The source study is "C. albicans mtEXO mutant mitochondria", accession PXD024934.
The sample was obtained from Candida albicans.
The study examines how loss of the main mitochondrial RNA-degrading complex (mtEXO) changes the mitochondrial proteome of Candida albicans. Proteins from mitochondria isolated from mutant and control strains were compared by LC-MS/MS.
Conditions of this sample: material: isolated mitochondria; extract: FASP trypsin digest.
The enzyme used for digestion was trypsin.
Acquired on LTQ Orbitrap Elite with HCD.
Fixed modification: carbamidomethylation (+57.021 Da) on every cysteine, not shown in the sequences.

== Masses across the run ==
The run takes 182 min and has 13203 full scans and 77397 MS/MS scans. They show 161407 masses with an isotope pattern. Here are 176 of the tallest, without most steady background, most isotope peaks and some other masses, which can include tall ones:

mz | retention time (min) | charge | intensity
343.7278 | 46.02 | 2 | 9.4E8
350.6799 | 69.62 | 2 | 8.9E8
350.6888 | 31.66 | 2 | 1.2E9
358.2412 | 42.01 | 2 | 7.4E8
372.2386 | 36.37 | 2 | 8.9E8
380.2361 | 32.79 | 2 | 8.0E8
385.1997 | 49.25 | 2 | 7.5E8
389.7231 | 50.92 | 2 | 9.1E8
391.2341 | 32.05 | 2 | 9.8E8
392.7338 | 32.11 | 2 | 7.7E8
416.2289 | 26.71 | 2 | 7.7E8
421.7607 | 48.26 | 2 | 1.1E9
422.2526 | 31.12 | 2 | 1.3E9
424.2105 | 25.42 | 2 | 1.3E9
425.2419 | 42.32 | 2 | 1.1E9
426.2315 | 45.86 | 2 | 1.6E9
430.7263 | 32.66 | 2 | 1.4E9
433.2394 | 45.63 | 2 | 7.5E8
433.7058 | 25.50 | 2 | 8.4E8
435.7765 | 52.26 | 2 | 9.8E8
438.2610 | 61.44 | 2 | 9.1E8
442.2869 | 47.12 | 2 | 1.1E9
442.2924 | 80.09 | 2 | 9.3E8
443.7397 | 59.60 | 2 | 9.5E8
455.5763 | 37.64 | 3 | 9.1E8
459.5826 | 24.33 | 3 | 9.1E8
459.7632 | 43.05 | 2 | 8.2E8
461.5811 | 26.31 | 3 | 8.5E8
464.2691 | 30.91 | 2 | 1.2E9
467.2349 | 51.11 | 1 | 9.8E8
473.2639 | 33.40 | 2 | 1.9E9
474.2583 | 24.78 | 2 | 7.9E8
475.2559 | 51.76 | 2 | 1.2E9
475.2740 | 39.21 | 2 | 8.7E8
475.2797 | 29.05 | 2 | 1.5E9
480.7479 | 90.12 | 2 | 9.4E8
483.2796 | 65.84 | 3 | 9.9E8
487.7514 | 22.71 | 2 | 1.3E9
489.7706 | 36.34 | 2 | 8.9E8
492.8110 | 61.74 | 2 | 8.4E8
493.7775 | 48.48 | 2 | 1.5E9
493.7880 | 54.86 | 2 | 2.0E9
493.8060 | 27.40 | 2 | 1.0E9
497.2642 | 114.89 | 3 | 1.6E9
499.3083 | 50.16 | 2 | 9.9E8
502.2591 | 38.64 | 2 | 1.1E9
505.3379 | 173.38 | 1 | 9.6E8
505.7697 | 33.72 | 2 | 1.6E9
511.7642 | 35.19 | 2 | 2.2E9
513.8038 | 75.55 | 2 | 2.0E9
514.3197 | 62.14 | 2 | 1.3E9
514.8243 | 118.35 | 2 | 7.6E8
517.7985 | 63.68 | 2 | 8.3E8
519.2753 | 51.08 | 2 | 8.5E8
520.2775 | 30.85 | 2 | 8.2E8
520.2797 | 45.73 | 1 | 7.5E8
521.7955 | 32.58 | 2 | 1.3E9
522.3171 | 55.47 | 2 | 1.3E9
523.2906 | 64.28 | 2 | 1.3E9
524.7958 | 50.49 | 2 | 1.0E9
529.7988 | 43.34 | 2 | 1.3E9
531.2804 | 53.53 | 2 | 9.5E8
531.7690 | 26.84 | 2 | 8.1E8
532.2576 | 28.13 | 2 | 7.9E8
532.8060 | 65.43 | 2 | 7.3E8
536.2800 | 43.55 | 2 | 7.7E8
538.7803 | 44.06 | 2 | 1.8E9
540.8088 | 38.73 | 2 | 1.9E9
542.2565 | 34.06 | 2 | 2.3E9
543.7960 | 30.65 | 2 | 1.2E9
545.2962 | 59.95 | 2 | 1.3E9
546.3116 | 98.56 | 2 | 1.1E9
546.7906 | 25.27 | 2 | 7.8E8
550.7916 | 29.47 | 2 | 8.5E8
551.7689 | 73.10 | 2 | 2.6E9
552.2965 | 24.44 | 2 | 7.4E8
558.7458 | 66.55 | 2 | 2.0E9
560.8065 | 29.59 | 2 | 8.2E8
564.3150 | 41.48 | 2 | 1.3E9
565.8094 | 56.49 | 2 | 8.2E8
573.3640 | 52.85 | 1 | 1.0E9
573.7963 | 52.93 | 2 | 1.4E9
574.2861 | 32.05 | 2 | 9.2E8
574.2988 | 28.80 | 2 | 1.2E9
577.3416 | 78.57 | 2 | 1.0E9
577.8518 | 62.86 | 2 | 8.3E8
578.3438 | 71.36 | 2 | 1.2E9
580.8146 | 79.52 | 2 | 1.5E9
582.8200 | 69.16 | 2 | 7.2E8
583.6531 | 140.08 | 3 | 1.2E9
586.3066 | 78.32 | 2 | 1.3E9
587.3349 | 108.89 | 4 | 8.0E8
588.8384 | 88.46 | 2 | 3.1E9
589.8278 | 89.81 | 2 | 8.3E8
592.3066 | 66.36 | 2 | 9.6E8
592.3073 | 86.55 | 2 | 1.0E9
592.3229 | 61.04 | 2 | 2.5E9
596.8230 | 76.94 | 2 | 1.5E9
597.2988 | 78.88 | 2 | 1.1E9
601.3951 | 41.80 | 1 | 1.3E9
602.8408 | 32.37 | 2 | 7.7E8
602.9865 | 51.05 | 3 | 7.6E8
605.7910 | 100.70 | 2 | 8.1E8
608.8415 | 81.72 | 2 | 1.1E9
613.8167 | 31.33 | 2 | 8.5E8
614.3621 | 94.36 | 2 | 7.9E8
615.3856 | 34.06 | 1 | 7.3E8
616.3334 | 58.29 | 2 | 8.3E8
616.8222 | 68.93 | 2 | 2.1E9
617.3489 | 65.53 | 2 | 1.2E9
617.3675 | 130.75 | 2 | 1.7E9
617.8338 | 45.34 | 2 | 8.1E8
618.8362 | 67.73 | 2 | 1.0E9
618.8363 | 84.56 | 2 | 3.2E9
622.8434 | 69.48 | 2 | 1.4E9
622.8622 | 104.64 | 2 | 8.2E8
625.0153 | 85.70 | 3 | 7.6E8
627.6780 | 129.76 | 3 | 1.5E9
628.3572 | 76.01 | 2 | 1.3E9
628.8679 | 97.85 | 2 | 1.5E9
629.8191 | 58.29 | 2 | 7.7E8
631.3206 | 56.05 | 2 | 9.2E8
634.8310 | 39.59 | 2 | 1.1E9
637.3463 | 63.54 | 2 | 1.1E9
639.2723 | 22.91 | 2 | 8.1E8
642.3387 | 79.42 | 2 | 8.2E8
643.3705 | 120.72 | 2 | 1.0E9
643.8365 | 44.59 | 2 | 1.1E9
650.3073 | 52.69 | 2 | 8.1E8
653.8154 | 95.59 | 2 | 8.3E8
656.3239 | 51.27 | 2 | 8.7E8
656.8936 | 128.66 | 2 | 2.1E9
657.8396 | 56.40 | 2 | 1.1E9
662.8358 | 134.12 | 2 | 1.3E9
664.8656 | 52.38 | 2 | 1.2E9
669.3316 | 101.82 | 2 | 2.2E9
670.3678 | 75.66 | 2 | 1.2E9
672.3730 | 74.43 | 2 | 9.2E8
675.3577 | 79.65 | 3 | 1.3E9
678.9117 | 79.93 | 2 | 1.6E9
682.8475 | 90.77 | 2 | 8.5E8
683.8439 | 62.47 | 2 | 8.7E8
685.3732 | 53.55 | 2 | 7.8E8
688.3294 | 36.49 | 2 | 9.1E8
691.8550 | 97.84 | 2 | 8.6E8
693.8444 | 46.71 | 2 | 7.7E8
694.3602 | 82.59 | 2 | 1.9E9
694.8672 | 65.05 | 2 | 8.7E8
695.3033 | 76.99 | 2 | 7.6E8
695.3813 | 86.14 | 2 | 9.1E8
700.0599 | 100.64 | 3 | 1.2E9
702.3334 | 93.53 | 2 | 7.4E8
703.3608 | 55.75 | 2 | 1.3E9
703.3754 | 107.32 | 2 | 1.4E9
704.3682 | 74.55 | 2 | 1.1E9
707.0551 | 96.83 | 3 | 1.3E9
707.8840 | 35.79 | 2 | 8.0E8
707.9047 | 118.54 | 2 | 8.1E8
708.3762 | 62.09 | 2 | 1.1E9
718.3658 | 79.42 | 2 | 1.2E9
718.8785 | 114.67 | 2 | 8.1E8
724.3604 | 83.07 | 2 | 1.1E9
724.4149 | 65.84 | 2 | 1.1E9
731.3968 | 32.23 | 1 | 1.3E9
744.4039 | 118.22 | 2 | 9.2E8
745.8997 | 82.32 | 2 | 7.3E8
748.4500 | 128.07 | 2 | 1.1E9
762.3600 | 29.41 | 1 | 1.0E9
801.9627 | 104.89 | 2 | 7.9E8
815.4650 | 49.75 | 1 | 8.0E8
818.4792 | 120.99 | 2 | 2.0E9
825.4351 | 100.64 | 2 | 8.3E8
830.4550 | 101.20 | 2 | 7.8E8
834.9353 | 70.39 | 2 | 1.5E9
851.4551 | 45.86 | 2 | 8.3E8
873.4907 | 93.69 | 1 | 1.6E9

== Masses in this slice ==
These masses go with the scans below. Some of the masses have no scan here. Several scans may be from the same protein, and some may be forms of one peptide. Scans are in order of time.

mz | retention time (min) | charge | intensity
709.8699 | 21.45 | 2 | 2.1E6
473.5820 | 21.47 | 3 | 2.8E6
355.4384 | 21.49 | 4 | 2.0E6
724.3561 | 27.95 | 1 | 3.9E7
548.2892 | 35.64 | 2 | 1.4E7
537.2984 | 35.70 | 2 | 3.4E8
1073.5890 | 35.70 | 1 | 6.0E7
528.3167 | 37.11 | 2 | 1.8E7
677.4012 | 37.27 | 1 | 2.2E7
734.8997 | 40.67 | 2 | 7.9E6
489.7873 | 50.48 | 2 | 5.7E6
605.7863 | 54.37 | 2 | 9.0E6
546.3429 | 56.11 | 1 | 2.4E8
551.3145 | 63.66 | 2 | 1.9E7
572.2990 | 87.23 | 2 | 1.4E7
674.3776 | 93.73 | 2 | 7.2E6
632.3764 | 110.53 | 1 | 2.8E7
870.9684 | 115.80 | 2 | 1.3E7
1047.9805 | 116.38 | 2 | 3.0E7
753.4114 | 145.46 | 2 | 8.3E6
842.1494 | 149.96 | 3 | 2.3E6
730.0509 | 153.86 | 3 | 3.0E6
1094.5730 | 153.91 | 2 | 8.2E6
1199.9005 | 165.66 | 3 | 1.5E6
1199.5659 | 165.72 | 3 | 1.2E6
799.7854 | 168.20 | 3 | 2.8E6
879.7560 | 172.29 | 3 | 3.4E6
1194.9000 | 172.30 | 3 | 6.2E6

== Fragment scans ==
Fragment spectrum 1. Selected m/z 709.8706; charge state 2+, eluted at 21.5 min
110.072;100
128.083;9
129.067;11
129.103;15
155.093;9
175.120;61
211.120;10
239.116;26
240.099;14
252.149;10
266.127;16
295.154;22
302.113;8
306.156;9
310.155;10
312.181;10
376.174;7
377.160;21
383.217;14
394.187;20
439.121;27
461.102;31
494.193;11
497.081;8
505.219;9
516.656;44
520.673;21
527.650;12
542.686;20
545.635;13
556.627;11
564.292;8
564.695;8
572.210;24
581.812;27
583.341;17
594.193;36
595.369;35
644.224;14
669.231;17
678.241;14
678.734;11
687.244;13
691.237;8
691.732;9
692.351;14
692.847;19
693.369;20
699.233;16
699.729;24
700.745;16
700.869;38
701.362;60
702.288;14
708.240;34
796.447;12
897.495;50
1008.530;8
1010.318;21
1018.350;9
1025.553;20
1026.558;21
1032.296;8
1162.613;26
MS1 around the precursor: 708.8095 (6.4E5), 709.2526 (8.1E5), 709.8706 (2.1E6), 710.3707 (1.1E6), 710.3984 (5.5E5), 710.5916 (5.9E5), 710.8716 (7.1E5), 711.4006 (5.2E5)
Top candidate: QQHQTNVSIAHR
Match probability: 0.99
Assigned peaks: 110.072 Imm-H, 175.120 y1, 239.116 b2-18, 240.099 b2-17, 266.127 QH internal, 295.154 y2-17, 312.181 y2, 376.174 b3-18, 377.160 b3-17, 383.217 y3, 394.187 b3, 505.219 b4-17, 581.812 y10^2, 583.341 y5, 700.869 precursor-18^2, 701.362 precursor-17^2, 796.447 y7, 897.495 y8, 1008.530 y9-17, 1025.553 y9, 1026.558 y9 13C, 1162.613 y10

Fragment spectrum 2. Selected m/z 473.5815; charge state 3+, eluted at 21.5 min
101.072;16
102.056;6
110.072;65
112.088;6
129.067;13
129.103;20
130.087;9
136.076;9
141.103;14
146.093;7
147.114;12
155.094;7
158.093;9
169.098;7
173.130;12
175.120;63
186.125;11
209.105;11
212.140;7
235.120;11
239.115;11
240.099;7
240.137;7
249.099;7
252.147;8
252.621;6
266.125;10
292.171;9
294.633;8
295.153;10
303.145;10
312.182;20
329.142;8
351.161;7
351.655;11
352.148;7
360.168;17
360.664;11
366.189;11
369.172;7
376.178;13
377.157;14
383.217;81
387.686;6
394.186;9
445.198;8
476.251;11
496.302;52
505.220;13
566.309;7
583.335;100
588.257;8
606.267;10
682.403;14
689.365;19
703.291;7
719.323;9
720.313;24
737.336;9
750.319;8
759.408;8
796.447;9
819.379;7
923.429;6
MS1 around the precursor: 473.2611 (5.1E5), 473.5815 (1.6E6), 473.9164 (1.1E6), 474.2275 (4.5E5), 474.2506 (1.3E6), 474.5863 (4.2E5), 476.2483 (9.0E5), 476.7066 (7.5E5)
Same neutral mass as scan 1, in a different charge state and at about the same time. The peaks in common include that scan's b3, y1, y2, y3, y5 and y7.
Top candidate: QQHQTNVSIAHR
Match probability: 0.99
Assigned peaks: 101.072 a1, 110.072 Imm-H, 112.088 Imm-R-17, 158.093 y1-17, 175.120 y1, 209.105 AH internal, 239.115 b2-18, 240.099 b2-17, 252.621 b4-18^2, 266.125 QH internal, 292.171 y5^2, 295.153 y2-17, 303.145 b5-18^2, 312.182 y2, 360.168 b6-18^2, 366.189 a3, 369.172 b6^2, 376.178 b3-18, 377.157 b3-17, 383.217 y3, 394.186 b3, 496.302 y4, 505.220 b4-17, 566.309 y5-17, 583.335 y5, 606.267 b5-17, 682.403 y6, 719.323 b6-18, 720.313 b6-17, 737.336 b6, 796.447 y7, 819.379 b7-17

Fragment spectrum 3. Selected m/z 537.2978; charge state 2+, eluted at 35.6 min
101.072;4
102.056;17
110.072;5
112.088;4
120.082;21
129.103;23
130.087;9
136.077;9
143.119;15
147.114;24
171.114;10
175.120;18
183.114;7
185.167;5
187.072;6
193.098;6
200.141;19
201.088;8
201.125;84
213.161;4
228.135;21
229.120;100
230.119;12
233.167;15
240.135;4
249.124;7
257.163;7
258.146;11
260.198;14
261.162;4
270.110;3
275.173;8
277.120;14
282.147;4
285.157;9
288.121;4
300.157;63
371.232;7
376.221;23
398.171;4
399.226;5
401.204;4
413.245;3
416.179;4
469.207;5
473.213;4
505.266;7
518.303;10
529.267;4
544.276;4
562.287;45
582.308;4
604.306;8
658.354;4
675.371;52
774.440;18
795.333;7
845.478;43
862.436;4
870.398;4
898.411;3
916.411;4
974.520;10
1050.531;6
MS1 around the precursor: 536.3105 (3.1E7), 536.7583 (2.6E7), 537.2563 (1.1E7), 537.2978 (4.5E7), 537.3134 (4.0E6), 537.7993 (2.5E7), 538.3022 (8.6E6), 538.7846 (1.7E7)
Top candidate: VEAVLGETQK
Match probability: 0.99
Assigned peaks: 101.072 Imm-Q, 102.056 Imm-E, 129.103 y1-18, 130.087 y1-17, 143.119 AV-28 internal, 147.114 y1, 171.114 AV internal, 185.167 VL-28 internal, 187.072 GE internal, 201.088 EA internal, 201.125 a2, 213.161 VL internal, 229.120 b2, 257.163 y2-18, 258.146 y2-17, 270.110 GET-18 internal, 275.173 y2, 282.147 b3-18, 288.121 GET internal, 300.157 b3, 371.232 a4, 376.221 y3, 399.226 b4, 401.204 LGET internal, 413.245 EAVL internal, 416.179 GETQ internal, 505.266 y4, 544.276 y5-18, 562.287 y5, 675.371 y6, 774.440 y7, 845.478 y8, 974.520 y9

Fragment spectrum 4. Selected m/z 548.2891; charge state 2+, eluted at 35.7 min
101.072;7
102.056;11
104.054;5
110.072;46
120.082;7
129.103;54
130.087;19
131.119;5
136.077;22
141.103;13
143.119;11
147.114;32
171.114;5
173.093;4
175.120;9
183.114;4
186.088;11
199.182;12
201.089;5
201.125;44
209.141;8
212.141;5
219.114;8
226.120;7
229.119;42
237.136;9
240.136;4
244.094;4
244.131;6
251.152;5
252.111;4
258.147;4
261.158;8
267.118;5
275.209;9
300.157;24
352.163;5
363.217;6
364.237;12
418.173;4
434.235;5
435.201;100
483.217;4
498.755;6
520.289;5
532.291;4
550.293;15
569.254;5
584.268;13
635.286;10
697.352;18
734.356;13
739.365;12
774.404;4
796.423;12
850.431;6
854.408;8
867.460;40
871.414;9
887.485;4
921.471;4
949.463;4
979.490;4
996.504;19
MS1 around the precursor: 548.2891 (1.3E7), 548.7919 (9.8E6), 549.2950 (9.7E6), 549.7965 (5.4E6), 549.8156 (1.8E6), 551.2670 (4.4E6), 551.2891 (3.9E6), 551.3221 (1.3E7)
Compared with scan 3, this peptide measures about 21.98 Da heavier. Shared peaks include scan 3's b2, b3 and y1. Moved by the same mass: that scan's y5 to 584.268, y6 to 697.352, y7 to 796.423, y8 to 867.460, y9 to 996.504.
Top candidate: VEAVLGETQK, carrying a sodium ion in place of a proton (+21.982 Da) at an undetermined site
Match probability: 0.90
Assigned peaks: 101.072 Imm-Q, 102.056 Imm-E, 129.103 y1-18, 130.087 y1-17, 147.114 y1, 201.125 a2, 229.119 b2, 258.147 y2-17, 300.157 b3, 434.235 y8^2, 498.755 y9^2, 584.268 y5, 697.352 y6, 796.423 y7, 850.431 y8-17, 867.460 y8, 921.471 a9, 949.463 b9, 996.504 y9

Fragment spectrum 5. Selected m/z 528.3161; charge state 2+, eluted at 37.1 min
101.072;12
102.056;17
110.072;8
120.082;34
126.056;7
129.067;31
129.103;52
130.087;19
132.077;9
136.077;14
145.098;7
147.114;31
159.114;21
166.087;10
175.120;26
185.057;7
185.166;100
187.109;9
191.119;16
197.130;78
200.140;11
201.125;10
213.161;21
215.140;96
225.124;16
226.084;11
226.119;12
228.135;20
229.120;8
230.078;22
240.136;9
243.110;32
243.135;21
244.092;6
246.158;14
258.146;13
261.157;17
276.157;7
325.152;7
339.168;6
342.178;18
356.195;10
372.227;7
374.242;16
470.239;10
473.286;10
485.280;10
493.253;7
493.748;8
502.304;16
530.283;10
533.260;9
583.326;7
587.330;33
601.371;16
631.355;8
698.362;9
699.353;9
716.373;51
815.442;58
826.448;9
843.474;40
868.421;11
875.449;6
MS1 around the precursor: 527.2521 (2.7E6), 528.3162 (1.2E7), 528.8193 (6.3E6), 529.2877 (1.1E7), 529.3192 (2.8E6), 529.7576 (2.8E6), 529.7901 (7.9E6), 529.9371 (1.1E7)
Top candidate: VINQVQLNK
Match probability: 0.99
Assigned peaks: 101.072 Imm-Q, 129.103 y1-18, 130.087 y1-17, 147.114 y1, 185.166 a2, 213.161 b2, 261.157 y2, 342.178 NQV internal, 356.195 INQ internal, 374.242 y3, 470.239 NQVQ internal, 502.304 y4, 601.371 y5, 826.448 y7-17, 843.474 y7

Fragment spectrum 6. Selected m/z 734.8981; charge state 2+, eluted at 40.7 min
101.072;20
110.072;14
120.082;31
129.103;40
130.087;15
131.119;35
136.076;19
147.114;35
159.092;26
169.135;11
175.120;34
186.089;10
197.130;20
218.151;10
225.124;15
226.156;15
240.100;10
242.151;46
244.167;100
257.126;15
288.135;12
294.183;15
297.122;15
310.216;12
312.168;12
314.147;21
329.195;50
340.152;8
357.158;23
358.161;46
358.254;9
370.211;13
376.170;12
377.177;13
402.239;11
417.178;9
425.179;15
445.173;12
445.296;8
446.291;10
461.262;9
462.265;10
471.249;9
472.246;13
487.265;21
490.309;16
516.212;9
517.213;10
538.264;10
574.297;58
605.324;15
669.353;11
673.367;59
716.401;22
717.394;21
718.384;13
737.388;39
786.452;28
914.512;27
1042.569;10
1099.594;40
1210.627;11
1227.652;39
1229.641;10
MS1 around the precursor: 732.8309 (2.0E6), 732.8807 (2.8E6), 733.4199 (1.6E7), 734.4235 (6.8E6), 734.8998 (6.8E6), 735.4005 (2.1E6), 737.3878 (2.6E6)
Top candidate: LQQGQQIVSGTPGR
Match probability: 0.99
Assigned peaks: 101.072 Imm-Q, 175.120 y1, 225.124 b2-17, 242.151 b2, 312.168 y3-17, 314.147 QQG internal, 329.195 y3, 370.211 b3, 487.265 y5, 538.264 b5-17, 574.297 y6, 605.324 y12-18^2, 669.353 y13-18^2, 673.367 y7, 786.452 y8, 914.512 y9, 1042.569 y10, 1099.594 y11, 1210.627 y12-17, 1227.652 y12

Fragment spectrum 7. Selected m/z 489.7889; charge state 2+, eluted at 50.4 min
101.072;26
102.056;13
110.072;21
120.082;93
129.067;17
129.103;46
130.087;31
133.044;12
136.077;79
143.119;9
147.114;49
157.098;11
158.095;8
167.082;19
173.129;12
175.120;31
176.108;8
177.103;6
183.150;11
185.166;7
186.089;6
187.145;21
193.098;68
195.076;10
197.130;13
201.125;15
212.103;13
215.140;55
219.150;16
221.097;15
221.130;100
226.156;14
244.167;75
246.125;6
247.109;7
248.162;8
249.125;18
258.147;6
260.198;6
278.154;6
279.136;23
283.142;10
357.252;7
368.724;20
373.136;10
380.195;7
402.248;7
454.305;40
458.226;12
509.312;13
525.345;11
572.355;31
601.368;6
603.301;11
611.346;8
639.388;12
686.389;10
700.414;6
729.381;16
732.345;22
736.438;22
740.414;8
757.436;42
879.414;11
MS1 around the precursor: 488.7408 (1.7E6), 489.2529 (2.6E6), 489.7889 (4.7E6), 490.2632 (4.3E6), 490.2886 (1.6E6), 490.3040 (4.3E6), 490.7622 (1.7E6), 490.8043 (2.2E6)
Top candidate: EIPNAPPLK
Match probability: 0.99
Assigned peaks: 102.056 a1, 129.103 y1-18, 130.087 y1-17, 147.114 y1, 215.140 a2, 260.198 y2, 357.252 y3, 368.724 y7^2, 454.305 y4, 525.345 y5, 639.388 y6, 736.438 y7

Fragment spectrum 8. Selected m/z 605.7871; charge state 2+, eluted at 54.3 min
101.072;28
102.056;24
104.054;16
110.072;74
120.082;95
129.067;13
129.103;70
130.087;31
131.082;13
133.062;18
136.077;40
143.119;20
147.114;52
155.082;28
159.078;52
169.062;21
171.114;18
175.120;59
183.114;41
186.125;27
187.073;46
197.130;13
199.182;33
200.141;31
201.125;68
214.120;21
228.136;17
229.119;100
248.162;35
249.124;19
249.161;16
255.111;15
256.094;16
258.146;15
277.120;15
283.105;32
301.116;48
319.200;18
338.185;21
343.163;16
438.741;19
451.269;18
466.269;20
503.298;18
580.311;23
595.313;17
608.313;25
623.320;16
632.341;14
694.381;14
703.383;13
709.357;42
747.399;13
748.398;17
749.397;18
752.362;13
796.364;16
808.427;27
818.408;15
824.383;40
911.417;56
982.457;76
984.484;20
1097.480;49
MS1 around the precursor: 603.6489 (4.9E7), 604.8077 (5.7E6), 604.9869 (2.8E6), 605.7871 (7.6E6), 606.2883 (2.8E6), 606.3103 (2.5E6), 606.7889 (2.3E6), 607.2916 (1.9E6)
Top candidate: LDASDEEIYR
Match probability: 0.99
Assigned peaks: 102.056 Imm-E, 136.077 Imm-Y, 175.120 y1, 201.125 a2, 229.119 b2, 338.185 y2, 451.269 y3, 580.311 y4, 709.357 y5, 824.383 y6, 911.417 y7, 982.457 y8, 1097.480 y9

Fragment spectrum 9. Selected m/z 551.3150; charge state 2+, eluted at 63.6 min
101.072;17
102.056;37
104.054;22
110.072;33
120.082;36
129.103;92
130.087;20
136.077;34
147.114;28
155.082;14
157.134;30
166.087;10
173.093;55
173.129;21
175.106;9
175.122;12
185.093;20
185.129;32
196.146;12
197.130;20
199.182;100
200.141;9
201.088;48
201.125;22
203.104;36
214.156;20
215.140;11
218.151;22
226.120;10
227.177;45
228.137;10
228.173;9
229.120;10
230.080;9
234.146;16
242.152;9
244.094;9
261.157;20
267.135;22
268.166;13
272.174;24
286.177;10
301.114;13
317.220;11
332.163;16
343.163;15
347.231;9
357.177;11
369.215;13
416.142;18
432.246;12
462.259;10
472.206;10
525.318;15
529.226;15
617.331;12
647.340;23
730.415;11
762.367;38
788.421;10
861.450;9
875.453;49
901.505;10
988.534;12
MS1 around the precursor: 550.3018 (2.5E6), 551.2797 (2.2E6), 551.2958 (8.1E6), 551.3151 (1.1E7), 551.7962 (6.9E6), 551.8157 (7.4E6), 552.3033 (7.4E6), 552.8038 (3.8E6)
Top candidate: ILIDGQDISK
Match probability: 0.99
Assigned peaks: 101.072 Imm-Q, 129.103 y1-18, 130.087 y1-17, 147.114 y1, 199.182 a2, 227.177 b2, 234.146 y2, 301.114 DGQ internal, 347.231 y3, 357.177 QDI internal, 416.142 DGQD internal, 462.259 y4, 647.340 y6, 762.367 y7, 875.453 y8, 988.534 y9

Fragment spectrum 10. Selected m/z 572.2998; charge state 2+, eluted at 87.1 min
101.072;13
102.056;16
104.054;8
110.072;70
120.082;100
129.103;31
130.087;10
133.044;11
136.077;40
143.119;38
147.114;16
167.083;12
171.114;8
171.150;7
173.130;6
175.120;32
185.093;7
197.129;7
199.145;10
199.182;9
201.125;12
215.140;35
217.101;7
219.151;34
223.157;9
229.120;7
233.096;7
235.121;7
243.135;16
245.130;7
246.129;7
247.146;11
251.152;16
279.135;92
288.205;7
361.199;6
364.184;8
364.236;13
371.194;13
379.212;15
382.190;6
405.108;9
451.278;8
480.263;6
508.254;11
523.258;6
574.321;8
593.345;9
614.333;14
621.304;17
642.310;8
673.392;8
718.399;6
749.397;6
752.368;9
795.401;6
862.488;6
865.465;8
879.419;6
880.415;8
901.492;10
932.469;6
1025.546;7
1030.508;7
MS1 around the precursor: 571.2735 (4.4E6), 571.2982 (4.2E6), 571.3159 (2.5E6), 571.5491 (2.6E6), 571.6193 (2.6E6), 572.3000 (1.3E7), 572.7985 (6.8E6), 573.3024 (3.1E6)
Top candidate: IEQLHPFPY
Match probability: 0.98
Assigned peaks: 101.072 Imm-Q, 102.056 Imm-E, 110.072 Imm-H, 120.082 Imm-F, 136.077 Imm-Y, 215.140 a2, 223.157 LH-28 internal, 235.121 HP internal, 243.135 b2, 245.130 PF internal, 251.152 LH internal, 279.135 y2, 371.194 b3, 379.212 QLH internal, 382.190 HPF internal, 508.254 EQLH internal, 523.258 y4, 718.399 b6, 865.465 b7, 1030.508 y8

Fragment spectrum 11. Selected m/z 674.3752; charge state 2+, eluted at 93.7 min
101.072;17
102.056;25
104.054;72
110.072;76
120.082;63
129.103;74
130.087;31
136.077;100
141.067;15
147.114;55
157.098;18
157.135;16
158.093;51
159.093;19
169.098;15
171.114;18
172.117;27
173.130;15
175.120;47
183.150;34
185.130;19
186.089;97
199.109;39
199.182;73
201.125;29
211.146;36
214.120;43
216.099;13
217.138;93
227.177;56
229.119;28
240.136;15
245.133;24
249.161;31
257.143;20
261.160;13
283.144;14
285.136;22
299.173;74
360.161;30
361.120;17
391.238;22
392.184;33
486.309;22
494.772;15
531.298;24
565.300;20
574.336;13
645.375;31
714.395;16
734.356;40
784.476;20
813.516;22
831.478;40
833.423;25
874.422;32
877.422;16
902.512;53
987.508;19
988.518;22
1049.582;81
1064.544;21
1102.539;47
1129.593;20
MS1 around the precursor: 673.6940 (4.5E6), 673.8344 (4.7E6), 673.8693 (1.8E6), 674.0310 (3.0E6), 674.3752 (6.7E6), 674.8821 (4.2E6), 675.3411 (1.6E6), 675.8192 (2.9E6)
Top candidate: NAIFASVAQSAIR
Match probability: 0.99
Assigned peaks: 101.072 Imm-Q, 120.082 Imm-F, 158.093 a2, 175.120 y1, 186.089 b2, 299.173 b3, 574.336 y5, 645.375 y6, 831.478 y8, 902.512 y9, 1049.582 y10
Likely also present: MIDLCNNPLTR (2+, m/z 673.83): 245.133 b2, 360.161 b3, 486.309 y4, 714.395 y6, 874.422 y7, 987.508 y8, 1102.539 y9

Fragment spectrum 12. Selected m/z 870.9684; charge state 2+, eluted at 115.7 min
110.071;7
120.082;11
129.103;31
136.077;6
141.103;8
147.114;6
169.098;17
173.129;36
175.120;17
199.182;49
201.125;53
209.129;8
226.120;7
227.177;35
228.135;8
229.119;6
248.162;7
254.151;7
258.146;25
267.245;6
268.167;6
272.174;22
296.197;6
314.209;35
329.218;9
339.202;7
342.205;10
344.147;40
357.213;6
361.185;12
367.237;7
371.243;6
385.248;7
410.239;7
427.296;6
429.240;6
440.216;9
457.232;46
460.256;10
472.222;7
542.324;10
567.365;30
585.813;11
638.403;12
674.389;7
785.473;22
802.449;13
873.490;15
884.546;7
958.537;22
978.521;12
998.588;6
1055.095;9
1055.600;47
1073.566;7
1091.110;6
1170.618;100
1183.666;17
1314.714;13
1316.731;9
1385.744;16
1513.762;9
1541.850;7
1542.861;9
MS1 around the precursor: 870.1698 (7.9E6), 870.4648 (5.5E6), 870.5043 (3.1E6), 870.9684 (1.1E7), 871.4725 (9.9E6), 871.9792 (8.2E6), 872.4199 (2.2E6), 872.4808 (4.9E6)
Top candidate: LIDDLPDGVQTIVGER via the M+1 peak
Match probability: 0.99
Assigned peaks: 175.120 y1, 199.182 a2, 227.177 b2, 314.209 a3, 342.205 b3, 344.147 IDD internal, 361.185 y3, 429.240 a4, 457.232 b4, 460.256 y4, 585.813 y11^2, 674.389 y6, 802.449 y7, 958.537 y9, 1073.566 y10, 1170.618 y11, 1513.762 y14

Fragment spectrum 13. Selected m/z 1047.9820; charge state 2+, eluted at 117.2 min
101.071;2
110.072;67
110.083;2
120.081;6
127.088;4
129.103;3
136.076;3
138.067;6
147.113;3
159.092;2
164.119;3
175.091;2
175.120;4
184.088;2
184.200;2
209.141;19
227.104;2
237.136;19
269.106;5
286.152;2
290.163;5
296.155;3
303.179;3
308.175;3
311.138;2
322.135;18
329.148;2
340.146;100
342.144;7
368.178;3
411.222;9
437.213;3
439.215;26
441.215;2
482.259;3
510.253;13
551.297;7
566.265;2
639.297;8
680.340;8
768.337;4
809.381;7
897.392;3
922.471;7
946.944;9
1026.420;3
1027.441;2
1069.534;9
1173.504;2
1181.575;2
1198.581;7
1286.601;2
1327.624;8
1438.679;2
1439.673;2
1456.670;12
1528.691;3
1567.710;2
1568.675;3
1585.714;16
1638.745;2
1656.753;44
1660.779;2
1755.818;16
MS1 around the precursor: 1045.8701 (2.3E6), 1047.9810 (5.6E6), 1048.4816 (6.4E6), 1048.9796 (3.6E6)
Top candidate: AMHVAEEEEFLEETFRQ
Match probability: 0.99
Assigned peaks: 101.071 Imm-Q, 110.072 Imm-H, 120.081 Imm-F, 175.091 a2, 209.141 HV-28 internal, 237.136 HV internal, 269.106 MH internal, 286.152 y2-17, 303.179 y2, 308.175 HVA internal, 322.135 b3-18, 340.146 b3, 368.178 MHV internal, 411.222 a4, 439.215 b4, 482.259 a5, 510.253 b5, 551.297 y4, 639.297 b6, 680.340 y5, 768.337 b7, 809.381 y6, 922.471 y7, 946.944 y15^2, 1026.420 b9, 1069.534 y8, 1173.504 b10, 1198.581 y9, 1327.624 y10, 1456.670 y11, 1567.710 y12-18, 1568.675 y12-17, 1585.714 y12, 1638.745 y13-18, 1656.753 y13, 1755.818 y14

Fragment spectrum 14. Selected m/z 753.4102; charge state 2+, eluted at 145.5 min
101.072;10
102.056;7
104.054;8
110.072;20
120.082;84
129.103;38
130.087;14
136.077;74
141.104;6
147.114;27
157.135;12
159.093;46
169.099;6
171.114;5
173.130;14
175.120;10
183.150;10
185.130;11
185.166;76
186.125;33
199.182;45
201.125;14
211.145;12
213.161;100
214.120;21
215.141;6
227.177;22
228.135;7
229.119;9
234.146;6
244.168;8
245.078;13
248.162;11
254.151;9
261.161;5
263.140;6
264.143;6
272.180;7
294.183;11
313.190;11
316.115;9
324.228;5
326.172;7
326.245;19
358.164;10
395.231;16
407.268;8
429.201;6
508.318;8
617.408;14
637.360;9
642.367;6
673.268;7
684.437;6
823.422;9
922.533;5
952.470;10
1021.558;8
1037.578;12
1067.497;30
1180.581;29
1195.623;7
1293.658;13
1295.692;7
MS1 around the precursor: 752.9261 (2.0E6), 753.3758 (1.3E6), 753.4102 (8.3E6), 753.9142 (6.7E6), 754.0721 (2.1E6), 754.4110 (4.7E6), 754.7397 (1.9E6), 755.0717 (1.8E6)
Top candidate: VLILDEADELFTK
Match probability: 0.99
Assigned peaks: 102.056 Imm-E, 120.082 Imm-F, 129.103 y1-18, 130.087 y1-17, 147.114 y1, 185.166 a2, 199.182 LI-28 internal, 201.125 LD-28 internal, 213.161 b2, 227.177 LI internal, 229.119 LD internal, 245.078 DE internal, 248.162 y2, 261.161 LF internal, 316.115 DEA internal, 326.245 b3, 358.164 LDE internal, 395.231 y3, 429.201 LDEA internal, 508.318 y4, 637.360 y5, 823.422 y7, 952.470 y8, 1067.497 y9, 1180.581 y10, 1293.658 y11

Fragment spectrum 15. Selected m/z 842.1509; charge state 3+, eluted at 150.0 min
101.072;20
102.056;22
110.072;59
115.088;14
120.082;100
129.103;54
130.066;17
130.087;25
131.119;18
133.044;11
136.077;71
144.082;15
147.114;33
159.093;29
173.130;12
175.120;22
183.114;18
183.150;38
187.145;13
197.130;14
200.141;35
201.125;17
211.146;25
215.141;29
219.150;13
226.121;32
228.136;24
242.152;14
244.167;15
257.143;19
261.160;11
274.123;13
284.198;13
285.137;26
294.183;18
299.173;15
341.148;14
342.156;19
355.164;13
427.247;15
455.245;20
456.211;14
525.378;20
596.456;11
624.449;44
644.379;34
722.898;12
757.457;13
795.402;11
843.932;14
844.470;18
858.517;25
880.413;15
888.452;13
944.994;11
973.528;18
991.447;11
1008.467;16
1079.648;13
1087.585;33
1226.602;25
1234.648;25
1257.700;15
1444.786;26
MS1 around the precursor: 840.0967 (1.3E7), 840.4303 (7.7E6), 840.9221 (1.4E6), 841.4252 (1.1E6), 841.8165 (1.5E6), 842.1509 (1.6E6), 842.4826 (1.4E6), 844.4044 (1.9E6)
Top candidate: KLIGIVPQETPLFNDTILENIR via the M+1 peak
Match probability: 0.90
Assigned peaks: 101.072 Imm-Q, 102.056 Imm-E, 120.082 Imm-F, 175.120 y1, 257.143 y4-18^2, 284.198 LIG internal, 355.164 PQE internal, 456.211 PQET internal, 525.378 b5, 596.456 a6, 624.449 b6, 644.379 y5, 722.898 y12^2, 757.457 y6, 858.517 y7, 973.528 y8, 1079.648 b10, 1087.585 y9, 1234.648 y10, 1444.786 y12

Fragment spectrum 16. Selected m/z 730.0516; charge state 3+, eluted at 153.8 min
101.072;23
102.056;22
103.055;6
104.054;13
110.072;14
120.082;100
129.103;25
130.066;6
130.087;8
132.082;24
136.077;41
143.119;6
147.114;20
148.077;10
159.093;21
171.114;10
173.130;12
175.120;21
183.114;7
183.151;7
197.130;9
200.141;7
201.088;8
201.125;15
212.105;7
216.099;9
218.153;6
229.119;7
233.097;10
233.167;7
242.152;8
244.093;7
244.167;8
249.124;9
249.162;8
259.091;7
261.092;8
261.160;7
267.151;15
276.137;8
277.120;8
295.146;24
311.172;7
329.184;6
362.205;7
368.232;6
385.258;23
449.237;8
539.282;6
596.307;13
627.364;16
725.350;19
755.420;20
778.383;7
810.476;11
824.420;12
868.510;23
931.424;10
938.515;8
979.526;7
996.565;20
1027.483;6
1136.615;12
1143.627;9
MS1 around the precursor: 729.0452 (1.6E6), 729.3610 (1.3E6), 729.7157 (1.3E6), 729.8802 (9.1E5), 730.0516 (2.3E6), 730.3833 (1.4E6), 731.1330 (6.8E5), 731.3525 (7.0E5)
Top candidate: QSLLDMENLFQLQNQPIR via the M+1 peak
Match probability: 0.99
Assigned peaks: 101.072 a1, 102.056 Imm-E, 104.054 Imm-M, 120.082 Imm-F, 175.120 y1, 216.099 b2, 311.172 b3-18, 329.184 b3, 368.232 y3-17, 385.258 y3, 539.282 b5-18, 627.364 y5, 755.420 y6, 868.510 y7, 931.424 b8, 996.565 y8, 1027.483 b9-17, 1143.627 y9

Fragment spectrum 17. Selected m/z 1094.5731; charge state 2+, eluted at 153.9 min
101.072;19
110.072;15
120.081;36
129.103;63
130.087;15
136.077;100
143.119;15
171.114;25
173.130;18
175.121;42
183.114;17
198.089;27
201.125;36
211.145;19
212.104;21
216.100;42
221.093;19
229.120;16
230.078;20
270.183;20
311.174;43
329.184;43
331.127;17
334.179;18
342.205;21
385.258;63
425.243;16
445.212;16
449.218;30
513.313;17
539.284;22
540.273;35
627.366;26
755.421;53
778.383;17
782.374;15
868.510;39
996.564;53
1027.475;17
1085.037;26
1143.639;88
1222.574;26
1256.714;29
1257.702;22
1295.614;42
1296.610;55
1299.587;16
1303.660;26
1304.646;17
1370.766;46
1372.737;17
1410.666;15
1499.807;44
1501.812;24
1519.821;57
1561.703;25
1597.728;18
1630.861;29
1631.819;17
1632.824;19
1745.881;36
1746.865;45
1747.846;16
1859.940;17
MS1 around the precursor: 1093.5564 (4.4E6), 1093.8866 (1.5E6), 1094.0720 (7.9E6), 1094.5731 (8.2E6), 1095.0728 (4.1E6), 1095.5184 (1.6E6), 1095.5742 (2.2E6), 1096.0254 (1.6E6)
Top candidate: QSLLDMENLFQLQNQPIR via the M+1 peak
Match probability: 0.99
Assigned peaks: 101.072 a1, 120.081 Imm-F, 173.130 SL-28 internal, 175.121 y1, 183.114 SL-18 internal, 198.089 b2-18, 201.125 SL internal, 211.145 PI internal, 216.100 b2, 229.120 LD internal, 311.174 b3-18, 329.184 b3, 342.205 LLD internal, 385.258 y3, 425.243 b4-17, 513.313 y4, 539.284 b5-18, 540.273 b5-17, 627.366 y5, 755.421 y6, 868.510 y7, 996.564 y8, 1027.475 b9-17, 1143.639 y9, 1256.714 y10, 1370.766 y11, 1499.807 y12, 1630.861 y13, 1745.881 y14

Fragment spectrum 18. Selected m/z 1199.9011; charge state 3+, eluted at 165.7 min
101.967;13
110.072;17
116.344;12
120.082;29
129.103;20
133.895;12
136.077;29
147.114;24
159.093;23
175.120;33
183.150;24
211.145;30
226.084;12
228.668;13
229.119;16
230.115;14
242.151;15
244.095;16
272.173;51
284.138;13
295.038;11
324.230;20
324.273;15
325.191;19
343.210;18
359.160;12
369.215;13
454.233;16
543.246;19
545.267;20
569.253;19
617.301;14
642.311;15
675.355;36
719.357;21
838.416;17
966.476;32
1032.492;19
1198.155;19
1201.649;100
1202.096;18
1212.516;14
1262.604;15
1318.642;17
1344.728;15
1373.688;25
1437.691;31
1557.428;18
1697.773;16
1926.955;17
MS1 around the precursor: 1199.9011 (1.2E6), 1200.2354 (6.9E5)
Top candidate: DALNEYPNLEDLVWTQEEPLNM[Oxidation]GAYNFAAPR via the M+1 peak
Match probability: 0.85
Other contenders: none of these (prob. 0.15)
Assigned peaks: 120.082 Imm-F, 136.077 Imm-Y, 159.093 Imm-W, 175.120 y1, 272.173 y2, 343.210 y3, 359.160 TQE internal, 454.233 PNLE internal, 543.246 b5, 675.355 y6, 719.357 y13^2, 838.416 y7, 966.476 y9, 1437.691 y13

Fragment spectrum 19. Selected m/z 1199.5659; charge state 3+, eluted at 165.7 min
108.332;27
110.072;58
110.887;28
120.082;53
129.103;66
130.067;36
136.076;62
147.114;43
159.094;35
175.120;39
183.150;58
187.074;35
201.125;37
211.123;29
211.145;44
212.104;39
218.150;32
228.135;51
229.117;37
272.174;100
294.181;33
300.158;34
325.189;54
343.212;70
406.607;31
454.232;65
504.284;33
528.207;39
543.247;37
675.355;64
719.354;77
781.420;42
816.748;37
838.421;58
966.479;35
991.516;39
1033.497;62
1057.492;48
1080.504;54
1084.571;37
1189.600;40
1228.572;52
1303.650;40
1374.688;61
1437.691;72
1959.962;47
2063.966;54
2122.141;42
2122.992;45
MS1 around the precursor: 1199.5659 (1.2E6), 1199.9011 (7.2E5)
Top candidate: DALNEYPNLEDLVWTQEEPLNM[Oxidation]GAYNFAAPR
Match probability: 0.90
Assigned peaks: 120.082 Imm-F, 136.076 Imm-Y, 159.094 Imm-W, 175.120 y1, 187.074 b2, 272.174 y2, 300.158 b3, 325.189 PNL internal, 343.212 y3, 454.232 PNLE internal, 543.247 b5, 675.355 y6, 719.354 y13^2, 838.421 y7, 966.479 y9, 1437.691 y13

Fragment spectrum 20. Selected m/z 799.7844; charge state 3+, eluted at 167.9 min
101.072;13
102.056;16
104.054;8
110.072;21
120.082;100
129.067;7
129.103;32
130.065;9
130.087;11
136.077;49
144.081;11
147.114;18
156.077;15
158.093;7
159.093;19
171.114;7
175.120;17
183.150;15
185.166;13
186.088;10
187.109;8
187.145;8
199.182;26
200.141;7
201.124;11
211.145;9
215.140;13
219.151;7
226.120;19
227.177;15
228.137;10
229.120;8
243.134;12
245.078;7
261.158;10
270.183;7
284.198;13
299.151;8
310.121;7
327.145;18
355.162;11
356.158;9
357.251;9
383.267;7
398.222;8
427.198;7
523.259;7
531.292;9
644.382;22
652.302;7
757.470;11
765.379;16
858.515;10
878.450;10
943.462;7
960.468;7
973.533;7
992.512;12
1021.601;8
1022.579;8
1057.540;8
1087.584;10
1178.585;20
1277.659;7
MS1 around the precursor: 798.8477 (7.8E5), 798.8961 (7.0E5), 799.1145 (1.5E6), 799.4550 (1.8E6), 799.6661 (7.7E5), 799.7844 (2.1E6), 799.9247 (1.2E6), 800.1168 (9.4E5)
Top candidate: LIGIVPQETPLFNDTILENIR via the M+2 peak
Match probability: 0.90
Assigned peaks: 101.072 Imm-Q, 102.056 Imm-E, 120.082 Imm-F, 158.093 y1-17, 175.120 y1, 199.182 a2, 227.177 b2, 270.183 GIV internal, 284.198 b3, 355.162 PQE internal, 383.267 IGIV internal, 531.292 y4, 644.382 y5, 757.470 y6, 858.515 y7, 973.533 y8, 1087.584 y9

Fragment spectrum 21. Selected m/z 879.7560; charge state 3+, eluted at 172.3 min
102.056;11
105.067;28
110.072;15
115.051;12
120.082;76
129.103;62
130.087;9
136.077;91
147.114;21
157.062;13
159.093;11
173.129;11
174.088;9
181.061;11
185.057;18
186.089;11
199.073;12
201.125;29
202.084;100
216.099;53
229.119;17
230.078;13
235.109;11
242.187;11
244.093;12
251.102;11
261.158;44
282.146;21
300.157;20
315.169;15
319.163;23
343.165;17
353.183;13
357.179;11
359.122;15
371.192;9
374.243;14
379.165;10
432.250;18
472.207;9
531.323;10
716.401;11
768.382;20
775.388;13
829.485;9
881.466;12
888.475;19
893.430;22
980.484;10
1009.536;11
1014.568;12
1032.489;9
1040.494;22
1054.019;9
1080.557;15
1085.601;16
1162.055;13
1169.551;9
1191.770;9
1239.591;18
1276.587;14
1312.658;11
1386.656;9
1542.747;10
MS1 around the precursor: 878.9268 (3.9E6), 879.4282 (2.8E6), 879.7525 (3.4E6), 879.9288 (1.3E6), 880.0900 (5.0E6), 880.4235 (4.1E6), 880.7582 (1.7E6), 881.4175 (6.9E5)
Top candidate: SNLSEFTGDSHFQWIIEDVLGDK
Match probability: 0.90
Assigned peaks: 102.056 Imm-E, 110.072 Imm-H, 120.082 Imm-F, 129.103 y1-18, 130.087 y1-17, 147.114 y1, 159.093 Imm-W, 174.088 a2, 185.057 b2-17, 202.084 b2, 315.169 b3, 319.163 y3, 432.250 y4, 531.323 y5, 775.388 y7, 888.475 y8, 980.484 y17^2, 1054.019 y18^2, 1162.055 y20^2

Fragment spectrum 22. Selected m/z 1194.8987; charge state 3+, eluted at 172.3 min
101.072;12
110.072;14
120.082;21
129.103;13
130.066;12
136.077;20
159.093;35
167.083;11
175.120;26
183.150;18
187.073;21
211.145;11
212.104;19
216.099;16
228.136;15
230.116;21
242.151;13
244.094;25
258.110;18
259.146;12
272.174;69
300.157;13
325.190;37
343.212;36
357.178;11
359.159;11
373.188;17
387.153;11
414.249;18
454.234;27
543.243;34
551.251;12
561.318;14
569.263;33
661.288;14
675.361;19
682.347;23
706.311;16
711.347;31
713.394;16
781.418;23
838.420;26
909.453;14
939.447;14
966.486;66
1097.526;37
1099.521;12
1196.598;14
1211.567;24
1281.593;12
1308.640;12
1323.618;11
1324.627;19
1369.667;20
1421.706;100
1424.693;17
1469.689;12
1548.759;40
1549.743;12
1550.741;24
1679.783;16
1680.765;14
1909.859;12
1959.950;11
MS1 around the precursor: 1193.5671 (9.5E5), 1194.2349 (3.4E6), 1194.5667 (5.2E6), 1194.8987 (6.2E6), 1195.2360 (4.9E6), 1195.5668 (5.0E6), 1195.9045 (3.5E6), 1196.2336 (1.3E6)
Top candidate: DALNEYPN[Deamidated]LEDLVWTQEEPLNMGAYNFAAPR via the M+1 peak
Match probability: 0.45
Other contenders: DALNEYPNLEDLVWTQEEPLNMGAYNFAAPR via the M+2 peak (prob. 0.30); DALNEYPNLEDLVWTQ[Deamidated]EEPLNMGAYNFAAPR via the M+1 peak (prob. 0.10)
A deamidated peptide is hard to tell from a heavier isotope of the unmodified one.
Assigned peaks for the first candidate: 101.072 Imm-Q, 120.082 Imm-F, 136.077 Imm-Y, 159.093 Imm-W, 175.120 y1, 183.150 PL-28 internal, 187.073 b2, 211.145 PL internal, 212.104 TQ-18 internal, 216.099 NE-28 internal, 228.136 LN internal, 230.116 TQ internal, 244.094 NE internal, 258.110 QE internal, 272.174 y2, 300.157 b3, 325.190 PLN internal, 343.212 y3, 357.178 LNE internal, 359.159 TQE internal, 387.153 QEE internal, 414.249 y4, 454.234 EPLN internal, 543.243 b5, 561.318 y5, 675.361 y6, 706.311 b6, 711.347 y13^2, 838.420 y7, 909.453 y8, 966.486 y9, 1097.526 y10, 1211.567 y11, 1421.706 y13, 1469.689 b13-18, 1550.741 y14, 1679.783 y15

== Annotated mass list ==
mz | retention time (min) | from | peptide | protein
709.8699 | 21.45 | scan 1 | QQHQTNVSIAHR | ATM1
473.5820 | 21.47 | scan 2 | QQHQTNVSIAHR | ATM1
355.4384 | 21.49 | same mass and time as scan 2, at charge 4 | QQHQTNVSIAHR | ATM1
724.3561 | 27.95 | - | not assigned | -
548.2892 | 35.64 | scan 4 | VEAVLGETQK with a sodium ion in place of a proton (+21.982 Da) (unlocalised) | KGD1
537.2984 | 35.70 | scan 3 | VEAVLGETQK | KGD1
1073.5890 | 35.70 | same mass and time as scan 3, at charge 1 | VEAVLGETQK | KGD1
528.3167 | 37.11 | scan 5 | VINQVQLNK | ATM1
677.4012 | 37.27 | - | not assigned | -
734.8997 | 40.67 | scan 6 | LQQGQQIVSGTPGR | FAL1
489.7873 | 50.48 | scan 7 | EIPNAPPLK | ATM1
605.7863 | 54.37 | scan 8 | LDASDEEIYR | ATM1
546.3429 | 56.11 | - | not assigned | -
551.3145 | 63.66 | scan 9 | ILIDGQDISK | ATM1
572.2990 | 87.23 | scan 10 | IEQLHPFPY | KGD1
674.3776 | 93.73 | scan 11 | NAIFASVAQSAIR | ATM1
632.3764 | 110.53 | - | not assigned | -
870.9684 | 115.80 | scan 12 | LIDDLPDGVQTIVGER via the M+1 peak | ATM1
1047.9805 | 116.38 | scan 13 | AMHVAEEEEFLEETFRQ | KGD1
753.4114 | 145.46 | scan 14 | VLILDEADELFTK | FAL1
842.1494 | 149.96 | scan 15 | KLIGIVPQETPLFNDTILENIR via the M+1 peak | ATM1
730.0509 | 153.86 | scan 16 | QSLLDMENLFQLQNQPIR via the M+1 peak | ATM1
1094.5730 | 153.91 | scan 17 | QSLLDMENLFQLQNQPIR via the M+1 peak | ATM1
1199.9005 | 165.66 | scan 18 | DALNEYPNLEDLVWTQEEPLNM[Oxidation]GAYNFAAPR via the M+1 peak | KGD1
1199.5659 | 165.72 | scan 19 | DALNEYPNLEDLVWTQEEPLNM[Oxidation]GAYNFAAPR | KGD1
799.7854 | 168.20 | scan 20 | LIGIVPQETPLFNDTILENIR via the M+2 peak | ATM1
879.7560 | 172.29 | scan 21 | SNLSEFTGDSHFQWIIEDVLGDK | KGD1
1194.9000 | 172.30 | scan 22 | DALNEYPN[Deamidated]LEDLVWTQEEPLNMGAYNFAAPR via the M+1 peak (uncertain) | KGD1

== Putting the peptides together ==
- Scans 1, 2, 5, 7, 8, 9, 11, 12, 15, 16, 17 and 20: 10 peptides of Iron-sulfur clusters transporter ATM1, mitochondrial (ATM1, Q59R09). These scans cover residues 190-202, 415-432, 435-443, 523-532, 540-561, 565-599 and 651-662 of its 750 residues.
- Scans 3, 4, 10, 13, 18, 19, 21 and 22: 5 peptides of 2-oxoglutarate dehydrogenase, mitochondrial (KGD1, A0A1D8PJ26). These scans cover residues 848-870, 904-912, 917-957 and 980-996 of its 996 residues.
- Scans 6 and 14: 2 peptides of ATP-dependent RNA helicase FAL1 (FAL1, Q5A9Z6). These scans cover residues 141-154 and 171-183 of its 399 residues.